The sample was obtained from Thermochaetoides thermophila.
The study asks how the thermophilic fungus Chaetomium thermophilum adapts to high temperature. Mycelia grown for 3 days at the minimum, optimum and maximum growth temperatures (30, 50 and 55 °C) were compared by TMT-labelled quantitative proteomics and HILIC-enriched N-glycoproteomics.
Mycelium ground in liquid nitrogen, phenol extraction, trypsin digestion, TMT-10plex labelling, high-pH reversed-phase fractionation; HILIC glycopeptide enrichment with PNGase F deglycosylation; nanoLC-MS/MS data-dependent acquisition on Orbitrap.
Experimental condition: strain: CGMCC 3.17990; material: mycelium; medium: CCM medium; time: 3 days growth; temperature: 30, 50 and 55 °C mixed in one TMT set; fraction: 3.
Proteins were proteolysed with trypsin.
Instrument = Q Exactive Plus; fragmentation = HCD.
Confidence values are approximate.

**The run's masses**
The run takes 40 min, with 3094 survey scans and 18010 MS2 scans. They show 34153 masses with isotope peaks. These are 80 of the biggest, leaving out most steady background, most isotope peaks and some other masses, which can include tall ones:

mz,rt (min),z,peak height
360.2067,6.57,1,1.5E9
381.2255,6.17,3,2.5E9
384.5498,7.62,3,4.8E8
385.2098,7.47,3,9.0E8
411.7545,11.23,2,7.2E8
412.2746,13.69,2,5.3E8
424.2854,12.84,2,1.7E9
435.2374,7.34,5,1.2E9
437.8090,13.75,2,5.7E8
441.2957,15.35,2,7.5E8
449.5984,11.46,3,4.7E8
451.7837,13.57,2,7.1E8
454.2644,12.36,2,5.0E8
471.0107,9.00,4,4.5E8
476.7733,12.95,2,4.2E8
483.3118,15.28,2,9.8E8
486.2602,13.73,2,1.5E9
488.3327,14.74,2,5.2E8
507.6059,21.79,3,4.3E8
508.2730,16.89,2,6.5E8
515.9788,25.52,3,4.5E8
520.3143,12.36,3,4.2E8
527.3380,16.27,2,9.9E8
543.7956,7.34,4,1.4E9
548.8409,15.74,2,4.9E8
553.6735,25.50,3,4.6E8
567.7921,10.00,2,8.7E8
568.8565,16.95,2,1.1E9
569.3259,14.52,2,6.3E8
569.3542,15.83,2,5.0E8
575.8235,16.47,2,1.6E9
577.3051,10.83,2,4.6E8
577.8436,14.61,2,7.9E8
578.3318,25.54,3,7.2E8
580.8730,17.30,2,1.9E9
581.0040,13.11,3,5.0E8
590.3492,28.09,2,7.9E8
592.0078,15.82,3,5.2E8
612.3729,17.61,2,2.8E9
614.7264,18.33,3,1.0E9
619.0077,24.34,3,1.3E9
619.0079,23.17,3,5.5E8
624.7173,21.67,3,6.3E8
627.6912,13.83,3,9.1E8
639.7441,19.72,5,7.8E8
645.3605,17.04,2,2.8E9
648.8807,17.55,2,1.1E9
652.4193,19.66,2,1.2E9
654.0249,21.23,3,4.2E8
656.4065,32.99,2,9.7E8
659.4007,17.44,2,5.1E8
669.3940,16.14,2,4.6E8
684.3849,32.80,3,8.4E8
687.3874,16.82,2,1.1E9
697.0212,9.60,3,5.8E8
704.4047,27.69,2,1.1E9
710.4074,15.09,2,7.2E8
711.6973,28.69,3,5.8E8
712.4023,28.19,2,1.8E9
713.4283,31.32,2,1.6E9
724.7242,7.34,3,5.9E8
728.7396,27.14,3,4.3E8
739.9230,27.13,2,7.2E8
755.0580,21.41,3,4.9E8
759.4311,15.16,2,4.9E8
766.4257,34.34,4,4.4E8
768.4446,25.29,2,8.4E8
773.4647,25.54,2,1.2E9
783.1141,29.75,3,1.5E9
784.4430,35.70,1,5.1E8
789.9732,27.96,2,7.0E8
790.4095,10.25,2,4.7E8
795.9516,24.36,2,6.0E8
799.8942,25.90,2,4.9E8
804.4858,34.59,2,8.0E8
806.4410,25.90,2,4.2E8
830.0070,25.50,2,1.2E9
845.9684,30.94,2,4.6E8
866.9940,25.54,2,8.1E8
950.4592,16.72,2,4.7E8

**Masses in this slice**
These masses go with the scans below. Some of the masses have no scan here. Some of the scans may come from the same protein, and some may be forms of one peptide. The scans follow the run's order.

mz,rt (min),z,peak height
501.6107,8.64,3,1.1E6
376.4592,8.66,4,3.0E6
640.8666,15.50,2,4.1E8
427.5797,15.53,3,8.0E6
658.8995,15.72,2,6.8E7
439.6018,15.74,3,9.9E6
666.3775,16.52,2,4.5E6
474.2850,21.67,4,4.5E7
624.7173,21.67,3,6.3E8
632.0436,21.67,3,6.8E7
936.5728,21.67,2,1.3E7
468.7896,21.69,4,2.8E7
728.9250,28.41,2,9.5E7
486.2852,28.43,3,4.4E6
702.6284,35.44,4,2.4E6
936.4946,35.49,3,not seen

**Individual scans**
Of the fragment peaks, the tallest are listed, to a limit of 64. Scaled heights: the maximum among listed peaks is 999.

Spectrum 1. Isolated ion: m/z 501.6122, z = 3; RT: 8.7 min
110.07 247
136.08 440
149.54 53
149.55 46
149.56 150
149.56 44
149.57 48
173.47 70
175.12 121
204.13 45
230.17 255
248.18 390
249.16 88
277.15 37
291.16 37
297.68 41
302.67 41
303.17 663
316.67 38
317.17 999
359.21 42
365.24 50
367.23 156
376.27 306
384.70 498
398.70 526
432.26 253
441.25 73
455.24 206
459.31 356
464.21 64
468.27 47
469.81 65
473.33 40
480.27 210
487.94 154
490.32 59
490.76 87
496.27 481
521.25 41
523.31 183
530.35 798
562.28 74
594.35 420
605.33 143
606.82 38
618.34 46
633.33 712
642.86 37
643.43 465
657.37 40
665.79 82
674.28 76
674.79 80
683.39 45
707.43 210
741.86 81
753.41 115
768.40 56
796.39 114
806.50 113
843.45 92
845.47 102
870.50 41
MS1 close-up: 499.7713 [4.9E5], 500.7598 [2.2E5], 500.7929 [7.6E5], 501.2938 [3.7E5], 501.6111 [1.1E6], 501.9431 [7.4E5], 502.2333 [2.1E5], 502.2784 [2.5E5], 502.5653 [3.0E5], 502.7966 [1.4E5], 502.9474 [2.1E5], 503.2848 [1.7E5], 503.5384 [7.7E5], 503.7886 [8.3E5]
Candidates, best first: {"[TMT6plex]-HEHYLAM[Oxidation]K[TMT6plex]": "confident, 99%"}
Explained peaks:
317.17	b3++
530.35	y3-CH4SO
633.33	b3
398.70	b4++
496.27	b2
643.43	y4-CH4SO
136.08	immonium Y
594.35	y3
459.31	y2-CH4SO
376.27	y1
230.17	whole tag
110.07	immonium H
707.43	y4
455.24	b5++
523.31	y2
367.23	b1
605.33	a3
796.39	b4
806.50	y5-CH4SO
249.16	int. YL-CO
490.76	b6++
768.40	a4
468.27	a2
297.68	y3++
870.50	y5
277.15	int. YL

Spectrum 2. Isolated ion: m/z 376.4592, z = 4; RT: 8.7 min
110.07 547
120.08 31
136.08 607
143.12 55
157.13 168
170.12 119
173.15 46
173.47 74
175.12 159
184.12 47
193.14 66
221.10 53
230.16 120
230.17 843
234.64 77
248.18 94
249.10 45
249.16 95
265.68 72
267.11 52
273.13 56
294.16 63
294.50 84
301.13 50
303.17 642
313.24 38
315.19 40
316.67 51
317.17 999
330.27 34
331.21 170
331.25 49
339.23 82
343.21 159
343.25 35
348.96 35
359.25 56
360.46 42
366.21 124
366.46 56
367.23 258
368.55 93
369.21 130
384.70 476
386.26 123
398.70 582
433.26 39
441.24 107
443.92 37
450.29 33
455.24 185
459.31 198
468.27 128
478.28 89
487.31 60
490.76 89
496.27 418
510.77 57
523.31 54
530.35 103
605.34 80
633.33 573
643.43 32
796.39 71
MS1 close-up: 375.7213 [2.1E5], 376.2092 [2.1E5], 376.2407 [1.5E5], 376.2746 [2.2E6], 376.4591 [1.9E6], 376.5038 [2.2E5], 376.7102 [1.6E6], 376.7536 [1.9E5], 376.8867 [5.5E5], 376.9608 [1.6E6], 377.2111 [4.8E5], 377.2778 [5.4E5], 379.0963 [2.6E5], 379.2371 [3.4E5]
The same neutral mass as scan 1, at another charge and at about the same time. The peaks in common include that scan's b2, b3, b3++, b4, b4++, b5++, b6++ and y2.
Candidates, best first: {"[TMT6plex]-HEHYLAM[Oxidation]K[TMT6plex]": "confident, 99%"}
Explained peaks:
317.17	b3++
230.17	whole tag
136.08	immonium Y
398.70	b4++
633.33	b3
110.07	immonium H
496.27	b2
367.23	b1
459.31	y2-CH4SO
455.24	b5++
530.35	y3-CH4SO
490.76	b6++
339.23	a1
605.34	a3
796.39	b4
359.25	y1-NH3
273.13	int. HY-CO
523.31	y2
267.11	int. EH
301.13	int. HY
184.12	b1++
249.10	int. EH-H2O
360.46	precursor-CH4SO++++
643.43	y4-CH4SO

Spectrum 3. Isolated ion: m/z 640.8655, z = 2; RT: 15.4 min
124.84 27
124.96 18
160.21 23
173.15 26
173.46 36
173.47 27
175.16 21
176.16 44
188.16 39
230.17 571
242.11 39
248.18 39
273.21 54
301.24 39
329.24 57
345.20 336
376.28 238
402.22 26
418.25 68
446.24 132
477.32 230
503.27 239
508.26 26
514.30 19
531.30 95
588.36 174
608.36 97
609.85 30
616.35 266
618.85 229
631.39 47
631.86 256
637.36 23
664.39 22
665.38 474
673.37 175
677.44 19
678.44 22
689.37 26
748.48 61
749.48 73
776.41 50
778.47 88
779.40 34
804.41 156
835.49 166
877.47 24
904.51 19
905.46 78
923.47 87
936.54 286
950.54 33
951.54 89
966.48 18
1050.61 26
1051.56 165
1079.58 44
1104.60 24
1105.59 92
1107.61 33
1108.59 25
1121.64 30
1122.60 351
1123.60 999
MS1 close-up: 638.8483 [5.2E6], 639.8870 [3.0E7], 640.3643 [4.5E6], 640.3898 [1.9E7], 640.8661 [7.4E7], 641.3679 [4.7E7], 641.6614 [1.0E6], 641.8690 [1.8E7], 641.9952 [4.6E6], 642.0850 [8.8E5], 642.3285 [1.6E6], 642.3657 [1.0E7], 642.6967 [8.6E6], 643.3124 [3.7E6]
Candidates, best first: {"[TMT6plex]-DTGIGMTK[TMT6plex]": "confident, 99%"}
Explained peaks:
230.17	whole tag
665.38	y4
345.20	b1
936.54	y7
616.35	b4
631.86	precursor-H2O++
503.27	b3
376.28	y1
477.32	y2
673.37	b5
588.36	a4
835.49	y6
804.41	b6
446.24	b2
608.36	y3
778.47	y5
905.46	b7
418.25	y6++
776.41	a6
877.47	a7
Likely co-fragmented peptide: [TMT6plex]-VSDASLTK[TMT6plex]/2 at m/z 639.89, with b3 531.30, y4 677.44, b5 689.37, y5 748.48, y7 950.54

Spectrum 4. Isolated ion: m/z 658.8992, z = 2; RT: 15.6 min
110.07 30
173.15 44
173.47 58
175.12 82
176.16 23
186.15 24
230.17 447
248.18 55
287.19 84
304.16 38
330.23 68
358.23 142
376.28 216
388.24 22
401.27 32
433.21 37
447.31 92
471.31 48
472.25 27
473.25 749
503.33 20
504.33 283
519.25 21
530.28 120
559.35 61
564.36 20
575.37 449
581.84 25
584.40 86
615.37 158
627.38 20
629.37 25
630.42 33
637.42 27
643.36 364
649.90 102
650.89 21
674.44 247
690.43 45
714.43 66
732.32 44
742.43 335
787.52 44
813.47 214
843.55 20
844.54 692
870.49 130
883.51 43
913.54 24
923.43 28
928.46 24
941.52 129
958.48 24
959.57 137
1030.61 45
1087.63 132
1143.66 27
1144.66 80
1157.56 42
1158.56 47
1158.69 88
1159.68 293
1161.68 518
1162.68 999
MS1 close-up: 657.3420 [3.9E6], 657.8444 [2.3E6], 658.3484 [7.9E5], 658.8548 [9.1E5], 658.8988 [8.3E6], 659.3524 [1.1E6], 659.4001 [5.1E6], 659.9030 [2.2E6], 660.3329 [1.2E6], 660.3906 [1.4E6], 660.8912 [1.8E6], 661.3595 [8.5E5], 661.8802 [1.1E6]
Candidates, best first: {"[TMT6plex]-GADGLVAGAK[TMT6plex]": "confident, 99%"}
Explained peaks:
473.25	b3
844.54	y7
575.37	y4
230.17	whole tag
643.36	b5
742.43	b6
504.33	y3
674.44	y5
376.28	y1
813.47	b7
615.37	a5
358.23	b2
959.57	y8
870.49	b8
941.52	b9
530.28	b4
649.90	precursor-H2O++
447.31	y2
287.19	b1
330.23	a2
714.43	a6
1030.61	y9
787.52	y6
913.54	a9

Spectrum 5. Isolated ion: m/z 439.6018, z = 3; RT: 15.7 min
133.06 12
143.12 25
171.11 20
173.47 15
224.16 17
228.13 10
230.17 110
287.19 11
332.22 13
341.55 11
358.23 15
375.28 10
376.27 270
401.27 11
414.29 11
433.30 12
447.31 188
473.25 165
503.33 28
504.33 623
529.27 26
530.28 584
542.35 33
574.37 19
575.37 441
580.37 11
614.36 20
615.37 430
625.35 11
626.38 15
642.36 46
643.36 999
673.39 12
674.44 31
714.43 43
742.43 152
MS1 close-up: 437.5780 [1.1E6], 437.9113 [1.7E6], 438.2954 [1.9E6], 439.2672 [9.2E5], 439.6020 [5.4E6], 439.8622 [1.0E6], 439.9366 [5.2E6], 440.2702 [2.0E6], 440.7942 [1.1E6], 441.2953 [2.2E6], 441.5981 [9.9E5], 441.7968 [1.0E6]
The same neutral mass as scan 4, in a different charge state and at about the same time. The peaks in common include scan 4's b4, b5, b6, y1, y2, y3, y4 and y5.
Candidates, best first: {"[TMT6plex]-GADGLVAGAK[TMT6plex]": "confident, 99%"}
Explained peaks:
643.36	b5
504.33	y3
530.28	b4
575.37	y4
615.37	a5
376.27	y1
447.31	y2
473.25	b3
742.43	b6
230.17	whole tag
714.43	a6
674.44	y5
143.12	int. GL-CO
171.11	int. GL
224.16	y2++
358.23	b2
287.19	b1
625.35	b5-H2O
228.13	int. VAG

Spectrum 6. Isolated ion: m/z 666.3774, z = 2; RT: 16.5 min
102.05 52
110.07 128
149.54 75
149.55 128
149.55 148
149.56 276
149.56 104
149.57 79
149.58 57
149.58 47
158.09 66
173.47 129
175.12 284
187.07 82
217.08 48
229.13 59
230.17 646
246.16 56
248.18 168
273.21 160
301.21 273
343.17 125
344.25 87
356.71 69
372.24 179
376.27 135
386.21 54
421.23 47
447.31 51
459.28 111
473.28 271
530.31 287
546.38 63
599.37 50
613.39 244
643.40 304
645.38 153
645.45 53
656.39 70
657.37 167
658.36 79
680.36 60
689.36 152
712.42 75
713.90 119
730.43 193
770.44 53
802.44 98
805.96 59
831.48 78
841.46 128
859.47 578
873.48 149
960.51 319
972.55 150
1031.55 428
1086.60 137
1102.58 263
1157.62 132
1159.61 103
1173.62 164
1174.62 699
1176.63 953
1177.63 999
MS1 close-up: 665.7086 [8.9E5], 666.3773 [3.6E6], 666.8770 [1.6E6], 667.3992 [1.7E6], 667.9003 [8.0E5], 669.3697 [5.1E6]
Candidates, best first: {"[TMT6plex]-AASAISEINAR": "confident, 99%"}
Explained peaks:
230.17	whole tag
859.47	b7
1031.55	y10
960.51	y9
643.40	b5
530.31	b4
175.12	y1
301.21	b1
473.28	y4
730.43	b6
372.24	b2
657.37	precursor-H2O++
273.21	a1
689.36	y6
972.55	b8
873.48	y8
1086.60	b9
841.46	b7-H2O
343.17	y3-NH3
459.28	b3
802.44	y7
344.25	a2
831.48	a7
712.42	b6-H2O
158.09	y1-NH3
229.13	y2-NH3
246.16	y2
102.05	immonium E
217.08	int. SE

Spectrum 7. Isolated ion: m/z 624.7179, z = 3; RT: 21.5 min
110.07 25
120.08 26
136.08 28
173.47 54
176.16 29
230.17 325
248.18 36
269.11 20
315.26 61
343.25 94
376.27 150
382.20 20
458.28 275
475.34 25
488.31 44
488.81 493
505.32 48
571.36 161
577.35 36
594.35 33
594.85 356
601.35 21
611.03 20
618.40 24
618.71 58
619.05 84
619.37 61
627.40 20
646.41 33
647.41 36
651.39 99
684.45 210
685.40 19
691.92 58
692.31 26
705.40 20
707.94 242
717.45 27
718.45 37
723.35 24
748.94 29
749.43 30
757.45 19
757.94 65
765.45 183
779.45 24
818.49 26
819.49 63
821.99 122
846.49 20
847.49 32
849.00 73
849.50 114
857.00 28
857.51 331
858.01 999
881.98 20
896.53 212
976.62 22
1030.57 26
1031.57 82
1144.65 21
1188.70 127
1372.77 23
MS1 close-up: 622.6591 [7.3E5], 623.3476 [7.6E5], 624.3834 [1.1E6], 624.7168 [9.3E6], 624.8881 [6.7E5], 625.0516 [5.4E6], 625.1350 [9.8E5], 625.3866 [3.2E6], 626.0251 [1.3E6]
Candidates, best first: {"[TMT6plex]-IDIIPDK[TMT6plex]ENK[TMT6plex]": "confident, 99%"}
Explained peaks:
488.81	y4++
594.85	y6++
230.17	whole tag
458.28	b2
707.94	y8++
896.53	b6
684.45	b4
765.45	y9++
571.36	b3
376.27	y1
1188.70	y6
651.39	y7++
343.25	b1
619.05	precursor-NH3+++
315.26	a1
618.71	precursor-H2O+++
691.92	b8++
749.43	b9++ 13C
748.94	b9++
976.62	y4
601.35	y3-H2O
627.40	b7++

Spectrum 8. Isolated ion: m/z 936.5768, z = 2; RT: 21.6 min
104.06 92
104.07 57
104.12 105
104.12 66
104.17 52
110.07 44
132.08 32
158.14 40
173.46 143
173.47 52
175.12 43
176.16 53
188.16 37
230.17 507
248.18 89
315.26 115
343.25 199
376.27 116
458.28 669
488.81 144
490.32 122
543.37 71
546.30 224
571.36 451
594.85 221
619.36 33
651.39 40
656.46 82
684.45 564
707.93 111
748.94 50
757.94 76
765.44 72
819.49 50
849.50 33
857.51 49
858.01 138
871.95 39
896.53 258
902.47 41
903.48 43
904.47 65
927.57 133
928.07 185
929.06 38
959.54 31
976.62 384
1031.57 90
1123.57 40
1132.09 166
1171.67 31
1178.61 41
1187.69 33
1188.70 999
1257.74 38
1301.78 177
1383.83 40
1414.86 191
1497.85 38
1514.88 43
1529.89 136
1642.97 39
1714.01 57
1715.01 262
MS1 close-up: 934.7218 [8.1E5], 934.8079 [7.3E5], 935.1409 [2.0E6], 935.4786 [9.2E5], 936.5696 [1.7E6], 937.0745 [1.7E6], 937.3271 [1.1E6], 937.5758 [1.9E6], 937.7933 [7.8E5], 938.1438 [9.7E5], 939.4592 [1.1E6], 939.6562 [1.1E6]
The same neutral mass as scan 7, in a different charge state and at about the same time. The peaks in common include scan 7's b9++, y1, y4, y6, y6++, y7++, y8++ and y9++.
Candidates, best first: {"[TMT6plex]-IDIIPDK[TMT6plex]ENK[TMT6plex]": "confident, 99%"}
Explained peaks:
1188.70	y6
458.28	b2
684.45	b4
230.17	whole tag
571.36	b3
976.62	y4
896.53	b6
594.85	y6++
343.25	b1
1414.86	y8
928.07	precursor-H2O++ 13C
1301.78	y7
1529.89	y9
927.57	precursor-H2O++
490.32	y2
376.27	y1
315.26	a1
707.93	y8++
656.46	a4
765.44	y9++
543.37	a3
748.94	b9++
651.39	y7++
619.36	y3
1171.67	y6-NH3

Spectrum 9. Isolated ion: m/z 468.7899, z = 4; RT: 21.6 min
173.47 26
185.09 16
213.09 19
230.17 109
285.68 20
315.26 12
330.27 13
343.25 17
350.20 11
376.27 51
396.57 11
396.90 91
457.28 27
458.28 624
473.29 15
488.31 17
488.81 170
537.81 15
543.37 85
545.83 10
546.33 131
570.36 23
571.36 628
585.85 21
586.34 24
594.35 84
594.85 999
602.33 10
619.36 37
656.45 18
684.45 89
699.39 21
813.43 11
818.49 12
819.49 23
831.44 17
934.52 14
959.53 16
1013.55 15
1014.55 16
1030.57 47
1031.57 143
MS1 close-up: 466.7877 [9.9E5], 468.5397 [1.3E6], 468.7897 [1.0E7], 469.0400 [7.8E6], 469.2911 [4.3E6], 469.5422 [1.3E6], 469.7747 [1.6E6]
Same neutral mass as scan 7, in a different charge state and at about the same time. Shared peaks include scan 7's b1, b2, b3, b4, y1, y4++ and y6++.
Candidates, best first: {"[TMT6plex]-IDIIPDK[TMT6plex]ENK[TMT6plex]": "confident, 99%"}
Explained peaks:
594.85	y6++
571.36	b3
458.28	b2
488.81	y4++
546.33	y5++
230.17	whole tag
396.90	y6+++
684.45	b4
543.37	a3
376.27	y1
619.36	y3
586.34	y6-NH3++
585.85	y6-H2O++
699.39	int. PDK[TMT6plex]E
213.09	int. PD
656.45	a4
343.25	b1
185.09	int. PD-CO
537.81	y5-NH3++
473.29	y2-NH3
315.26	a1
813.43	int. PDK[TMT6plex]EN
602.33	y3-NH3

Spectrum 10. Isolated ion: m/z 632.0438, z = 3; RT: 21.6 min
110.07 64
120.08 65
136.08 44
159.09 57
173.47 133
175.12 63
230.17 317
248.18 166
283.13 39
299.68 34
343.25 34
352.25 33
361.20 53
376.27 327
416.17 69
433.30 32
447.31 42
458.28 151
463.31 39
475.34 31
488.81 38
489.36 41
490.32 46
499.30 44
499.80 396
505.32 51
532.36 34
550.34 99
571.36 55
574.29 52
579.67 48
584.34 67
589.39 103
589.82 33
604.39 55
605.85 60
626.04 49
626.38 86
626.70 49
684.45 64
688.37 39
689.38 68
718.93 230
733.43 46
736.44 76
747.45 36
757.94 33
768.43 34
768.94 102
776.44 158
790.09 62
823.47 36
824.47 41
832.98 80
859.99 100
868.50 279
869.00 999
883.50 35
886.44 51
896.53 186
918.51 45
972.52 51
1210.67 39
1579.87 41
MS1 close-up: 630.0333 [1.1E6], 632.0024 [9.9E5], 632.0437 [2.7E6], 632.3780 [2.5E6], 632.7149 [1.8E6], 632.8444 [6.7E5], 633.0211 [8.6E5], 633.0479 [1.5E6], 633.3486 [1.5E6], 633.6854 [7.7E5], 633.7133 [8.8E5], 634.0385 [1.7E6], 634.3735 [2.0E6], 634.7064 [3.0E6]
Compared with scan 8, the neutral mass is about 21.97 Da heavier. The peaks in common include scan 8's b1, b2, b3, b4, b6, y1 and y2. Moved by the same mass, divided by the ion's charge: that scan's y6 to 1210.67, y6++ to 605.85, y8++ to 718.93, y9++ to 776.44.
Candidates, best first: {"[TMT6plex]-IDIIPDK[TMT6plex]ENK[TMT6plex] plus a sodium ion in place of a proton (+21.982 Da), site not determined": "probable, 90%"}
Explained peaks:
499.80	y4++
376.27	y1
230.17	whole tag
718.93	y8++
896.53	b6
776.44	y9++
458.28	b2
626.38	precursor-H2O+++ 13C
684.45	b4
605.85	y6++
571.36	b3
626.04	precursor-H2O+++
490.32	y2
1210.67	y6
343.25	b1

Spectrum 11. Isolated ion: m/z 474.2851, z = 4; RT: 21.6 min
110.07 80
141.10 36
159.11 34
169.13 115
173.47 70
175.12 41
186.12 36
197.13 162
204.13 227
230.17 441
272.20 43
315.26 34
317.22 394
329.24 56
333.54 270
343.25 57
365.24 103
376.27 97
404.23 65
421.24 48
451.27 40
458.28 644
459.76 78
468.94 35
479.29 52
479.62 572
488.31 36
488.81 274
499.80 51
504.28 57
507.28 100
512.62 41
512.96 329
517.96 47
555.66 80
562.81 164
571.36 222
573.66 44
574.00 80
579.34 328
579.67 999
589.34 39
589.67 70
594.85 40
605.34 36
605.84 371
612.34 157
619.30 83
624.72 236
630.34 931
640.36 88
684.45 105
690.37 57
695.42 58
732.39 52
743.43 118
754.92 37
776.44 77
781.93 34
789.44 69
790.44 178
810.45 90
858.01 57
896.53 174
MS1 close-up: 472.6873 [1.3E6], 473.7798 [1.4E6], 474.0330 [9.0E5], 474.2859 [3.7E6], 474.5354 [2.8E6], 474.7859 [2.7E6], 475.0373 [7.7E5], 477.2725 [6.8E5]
Candidates, best first: unidentified

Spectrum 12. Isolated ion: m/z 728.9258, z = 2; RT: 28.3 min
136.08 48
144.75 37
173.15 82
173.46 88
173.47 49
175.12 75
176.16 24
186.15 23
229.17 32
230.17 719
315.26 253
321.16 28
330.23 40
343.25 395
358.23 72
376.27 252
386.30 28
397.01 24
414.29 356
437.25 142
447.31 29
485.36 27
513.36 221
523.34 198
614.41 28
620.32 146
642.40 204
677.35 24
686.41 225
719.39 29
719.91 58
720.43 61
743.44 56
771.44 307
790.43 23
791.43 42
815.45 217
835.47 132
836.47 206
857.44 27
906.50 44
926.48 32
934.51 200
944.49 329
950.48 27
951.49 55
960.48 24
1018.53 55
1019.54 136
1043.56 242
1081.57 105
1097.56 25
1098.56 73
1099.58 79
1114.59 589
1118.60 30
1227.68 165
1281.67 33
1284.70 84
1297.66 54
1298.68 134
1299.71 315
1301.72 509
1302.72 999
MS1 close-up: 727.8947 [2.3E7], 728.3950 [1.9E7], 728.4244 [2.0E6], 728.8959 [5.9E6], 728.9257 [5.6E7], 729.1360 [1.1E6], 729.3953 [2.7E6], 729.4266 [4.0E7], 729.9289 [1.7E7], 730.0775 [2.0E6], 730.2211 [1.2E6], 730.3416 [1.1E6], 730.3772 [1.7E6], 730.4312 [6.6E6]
Candidates, best first: {"[TMT6plex]-IAVEEYFK[TMT6plex]": "confident, 99%"}
Explained peaks:
230.17	whole tag
1114.59	y7
343.25	b1
414.29	b2
944.49	y5
771.44	b5
315.26	a1
376.27	y1
1043.56	y6
686.41	y3
513.36	b3
815.45	y4
642.40	b4
934.51	b6
523.34	y2
1081.57	b7
719.91	precursor-H2O++
743.44	a5
136.08	immonium Y
926.48	y5-H2O
614.41	a4
386.30	a2
485.36	a3
1097.56	y7-NH3

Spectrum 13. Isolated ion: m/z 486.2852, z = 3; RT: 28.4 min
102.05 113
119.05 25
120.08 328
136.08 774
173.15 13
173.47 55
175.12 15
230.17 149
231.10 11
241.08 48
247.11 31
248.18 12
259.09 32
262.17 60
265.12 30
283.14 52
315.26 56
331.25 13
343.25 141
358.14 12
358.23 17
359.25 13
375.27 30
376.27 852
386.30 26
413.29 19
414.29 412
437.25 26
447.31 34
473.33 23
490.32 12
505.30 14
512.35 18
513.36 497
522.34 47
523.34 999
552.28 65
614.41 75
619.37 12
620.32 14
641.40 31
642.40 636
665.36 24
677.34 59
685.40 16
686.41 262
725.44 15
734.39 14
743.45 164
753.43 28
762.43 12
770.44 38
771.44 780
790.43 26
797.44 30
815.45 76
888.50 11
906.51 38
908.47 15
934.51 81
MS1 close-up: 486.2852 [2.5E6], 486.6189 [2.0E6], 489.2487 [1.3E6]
Same neutral mass as scan 12, in a different charge state and at about the same time. The peaks in common include scan 12's b3, b4, b5, b6, y1, y2, y3 and y4.
Candidates, best first: {"[TMT6plex]-IAVEEYFK[TMT6plex]": "confident, 99%"}
Explained peaks:
523.34	y2
376.27	y1
771.44	b5
136.08	immonium Y
642.40	b4
513.36	b3
414.29	b2
120.08	immonium F
686.41	y3
743.45	a5
230.17	whole tag
343.25	b1
102.05	immonium E
934.51	b6
815.45	y4
614.41	a4
262.17	y2++
315.26	a1
241.08	int. EE-H2O
906.51	a6
259.09	int. EE
797.44	y4-H2O
753.43	b5-H2O
386.30	a2
359.25	y1-NH3
231.10	int. EE-CO

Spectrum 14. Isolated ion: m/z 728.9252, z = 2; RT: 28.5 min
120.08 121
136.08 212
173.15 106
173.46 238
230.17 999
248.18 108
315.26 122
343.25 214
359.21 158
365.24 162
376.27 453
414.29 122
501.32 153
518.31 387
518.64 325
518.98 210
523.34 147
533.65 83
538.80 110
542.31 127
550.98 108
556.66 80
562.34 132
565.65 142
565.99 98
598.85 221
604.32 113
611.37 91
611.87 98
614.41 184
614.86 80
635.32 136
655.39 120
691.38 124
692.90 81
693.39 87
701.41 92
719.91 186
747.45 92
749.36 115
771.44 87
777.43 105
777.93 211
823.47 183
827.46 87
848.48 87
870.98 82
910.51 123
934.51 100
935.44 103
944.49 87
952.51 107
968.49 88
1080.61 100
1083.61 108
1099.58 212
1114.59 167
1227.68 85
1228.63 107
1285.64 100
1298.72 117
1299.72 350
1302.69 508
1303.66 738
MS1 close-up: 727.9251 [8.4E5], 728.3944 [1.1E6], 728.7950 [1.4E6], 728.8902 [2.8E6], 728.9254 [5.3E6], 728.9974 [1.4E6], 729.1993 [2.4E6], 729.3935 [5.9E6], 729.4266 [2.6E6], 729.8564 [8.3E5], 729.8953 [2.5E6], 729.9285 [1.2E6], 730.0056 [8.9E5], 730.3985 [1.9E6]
Same precursor as scan 12 and at about the same time. Recurring here: scan 12's b1, b2, b5, b6, y1, y2, y5 and y7.
Candidates, best first: {"[TMT6plex]-IAVEEYFK[TMT6plex]": "confident, 99%"}
Explained peaks:
230.17	whole tag
376.27	y1
343.25	b1
136.08	immonium Y
719.91	precursor-H2O++
1114.59	y7
523.34	y2
315.26	a1
414.29	b2
120.08	immonium F
934.51	b6
944.49	y5
771.44	b5

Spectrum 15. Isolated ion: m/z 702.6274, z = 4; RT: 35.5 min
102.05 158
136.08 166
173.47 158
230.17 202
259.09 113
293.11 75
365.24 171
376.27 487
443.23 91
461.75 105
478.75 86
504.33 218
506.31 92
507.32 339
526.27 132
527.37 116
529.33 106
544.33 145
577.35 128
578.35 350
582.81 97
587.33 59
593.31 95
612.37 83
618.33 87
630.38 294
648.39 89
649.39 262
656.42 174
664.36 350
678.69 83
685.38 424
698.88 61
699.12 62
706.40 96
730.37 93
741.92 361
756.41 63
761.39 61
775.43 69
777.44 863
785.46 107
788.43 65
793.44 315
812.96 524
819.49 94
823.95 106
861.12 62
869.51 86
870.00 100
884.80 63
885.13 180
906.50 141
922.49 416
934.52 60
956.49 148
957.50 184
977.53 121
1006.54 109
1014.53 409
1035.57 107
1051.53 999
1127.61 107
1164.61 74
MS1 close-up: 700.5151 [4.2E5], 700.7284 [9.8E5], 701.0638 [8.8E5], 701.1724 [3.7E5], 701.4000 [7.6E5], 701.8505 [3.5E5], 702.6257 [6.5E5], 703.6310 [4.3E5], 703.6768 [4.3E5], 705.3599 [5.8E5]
Candidates, best first: {"[TMT6plex]-LAIEEGN[Deamidated]GISNMVTISEGLAAMK[TMT6plex]": "confident, 98%"}
Explained peaks:
376.27	y1
1014.53	b8
578.35	y3
507.32	y2
649.39	y4
230.17	whole tag
957.50	b7
656.42	b4
102.05	immonium E
527.37	b3
785.46	b5
1035.57	y8
1127.61	b9
819.49	y6
788.43	y13-H2O++

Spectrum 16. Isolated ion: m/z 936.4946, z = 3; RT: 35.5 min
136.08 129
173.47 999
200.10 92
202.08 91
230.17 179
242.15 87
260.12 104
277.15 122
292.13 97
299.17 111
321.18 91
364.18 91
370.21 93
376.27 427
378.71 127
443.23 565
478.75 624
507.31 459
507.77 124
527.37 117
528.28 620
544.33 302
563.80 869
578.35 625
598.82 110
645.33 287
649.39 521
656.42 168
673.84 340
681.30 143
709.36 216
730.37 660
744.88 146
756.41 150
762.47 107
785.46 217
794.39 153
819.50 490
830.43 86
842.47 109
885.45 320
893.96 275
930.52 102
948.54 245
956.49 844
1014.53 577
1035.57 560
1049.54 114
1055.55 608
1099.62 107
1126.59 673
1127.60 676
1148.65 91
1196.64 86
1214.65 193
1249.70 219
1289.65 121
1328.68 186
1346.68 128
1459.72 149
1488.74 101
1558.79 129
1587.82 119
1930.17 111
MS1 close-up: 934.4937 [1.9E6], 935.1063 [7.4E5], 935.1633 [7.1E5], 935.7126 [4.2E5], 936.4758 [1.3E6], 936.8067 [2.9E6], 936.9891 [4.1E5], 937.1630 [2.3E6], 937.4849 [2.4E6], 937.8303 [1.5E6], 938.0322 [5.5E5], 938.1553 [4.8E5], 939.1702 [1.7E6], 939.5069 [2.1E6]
The same neutral mass as scan 15, in a different charge state and at about the same time. The peaks in common include scan 15's b8, b9, y1, y2, y3, y4, y6 and y8.
Candidates, best first: {"[TMT6plex]-LAIEEGN[Deamidated]GISNMVTISEGLAAMK[TMT6plex]": "probable, 90%"}
Explained peaks:
1127.60	b9
578.35	y3
1014.53	b8
1035.57	y8
649.39	y4
819.50	y6
507.31	y2
376.27	y1
948.54	y7
1249.70	y10
785.46	b5
1214.65	b10
1328.68	b11
230.17	whole tag
656.42	b4
1459.72	b12
1558.79	b13
527.37	b3
842.47	b6
762.47	y5
1099.62	a9
1148.65	y9
242.15	int. GLA
1196.64	b10-H2O

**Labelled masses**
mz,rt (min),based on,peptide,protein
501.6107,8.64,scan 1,[TMT6plex]-HEHYLAM[Oxidation]K[TMT6plex],Sterol 24-C-methyltransferase (G0RYD9)
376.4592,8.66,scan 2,[TMT6plex]-HEHYLAM[Oxidation]K[TMT6plex],Sterol 24-C-methyltransferase (G0RYD9)
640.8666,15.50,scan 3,[TMT6plex]-DTGIGMTK[TMT6plex],Heat shock protein hsp90-like protein (G0SH15)
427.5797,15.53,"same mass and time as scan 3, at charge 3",[TMT6plex]-DTGIGMTK[TMT6plex],Heat shock protein hsp90-like protein (G0SH15)
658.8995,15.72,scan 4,[TMT6plex]-GADGLVAGAK[TMT6plex],Sterol 24-C-methyltransferase (G0RYD9)
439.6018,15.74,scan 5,[TMT6plex]-GADGLVAGAK[TMT6plex],Sterol 24-C-methyltransferase (G0RYD9)
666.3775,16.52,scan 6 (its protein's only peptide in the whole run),[TMT6plex]-AASAISEINAR,RNA helicase (G0S0C8) (rests on one peptide)
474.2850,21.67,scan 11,unknown,-
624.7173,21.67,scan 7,[TMT6plex]-IDIIPDK[TMT6plex]ENK[TMT6plex],Heat shock protein hsp90-like protein (G0SH15)
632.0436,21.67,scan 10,"[TMT6plex]-IDIIPDK[TMT6plex]ENK[TMT6plex] plus a sodium ion in place of a proton (+21.982 Da), site not determined",Heat shock protein hsp90-like protein (G0SH15)
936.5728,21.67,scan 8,[TMT6plex]-IDIIPDK[TMT6plex]ENK[TMT6plex],Heat shock protein hsp90-like protein (G0SH15)
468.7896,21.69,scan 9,[TMT6plex]-IDIIPDK[TMT6plex]ENK[TMT6plex],Heat shock protein hsp90-like protein (G0SH15)
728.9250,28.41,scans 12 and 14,[TMT6plex]-IAVEEYFK[TMT6plex],Sterol 24-C-methyltransferase (G0RYD9)
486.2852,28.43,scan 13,[TMT6plex]-IAVEEYFK[TMT6plex],Sterol 24-C-methyltransferase (G0RYD9)
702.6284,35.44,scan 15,[TMT6plex]-LAIEEGN[Deamidated]GISNMVTISEGLAAMK[TMT6plex],Sterol 24-C-methyltransferase (G0RYD9)
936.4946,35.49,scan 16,[TMT6plex]-LAIEEGN[Deamidated]GISNMVTISEGLAAMK[TMT6plex],Sterol 24-C-methyltransferase (G0RYD9)

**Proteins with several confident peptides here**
- Scans 1, 2, 4, 5, 12, 13, 14, 15 and 16: 4 peptides of Sterol 24-C-methyltransferase (CTHT_0006340, G0RYD9, Chaetomium thermophilum). These scans cover residues 49-56, 119-126, 255-277 and 356-365 of its 382 residues.
- Scans 3, 7, 8, 9 and 10: 2 peptides of Heat shock protein hsp90-like protein (CTHT_0068330, G0SH15, Chaetomium thermophilum). These scans cover residues 65-74 and 80-87 of its 709 residues.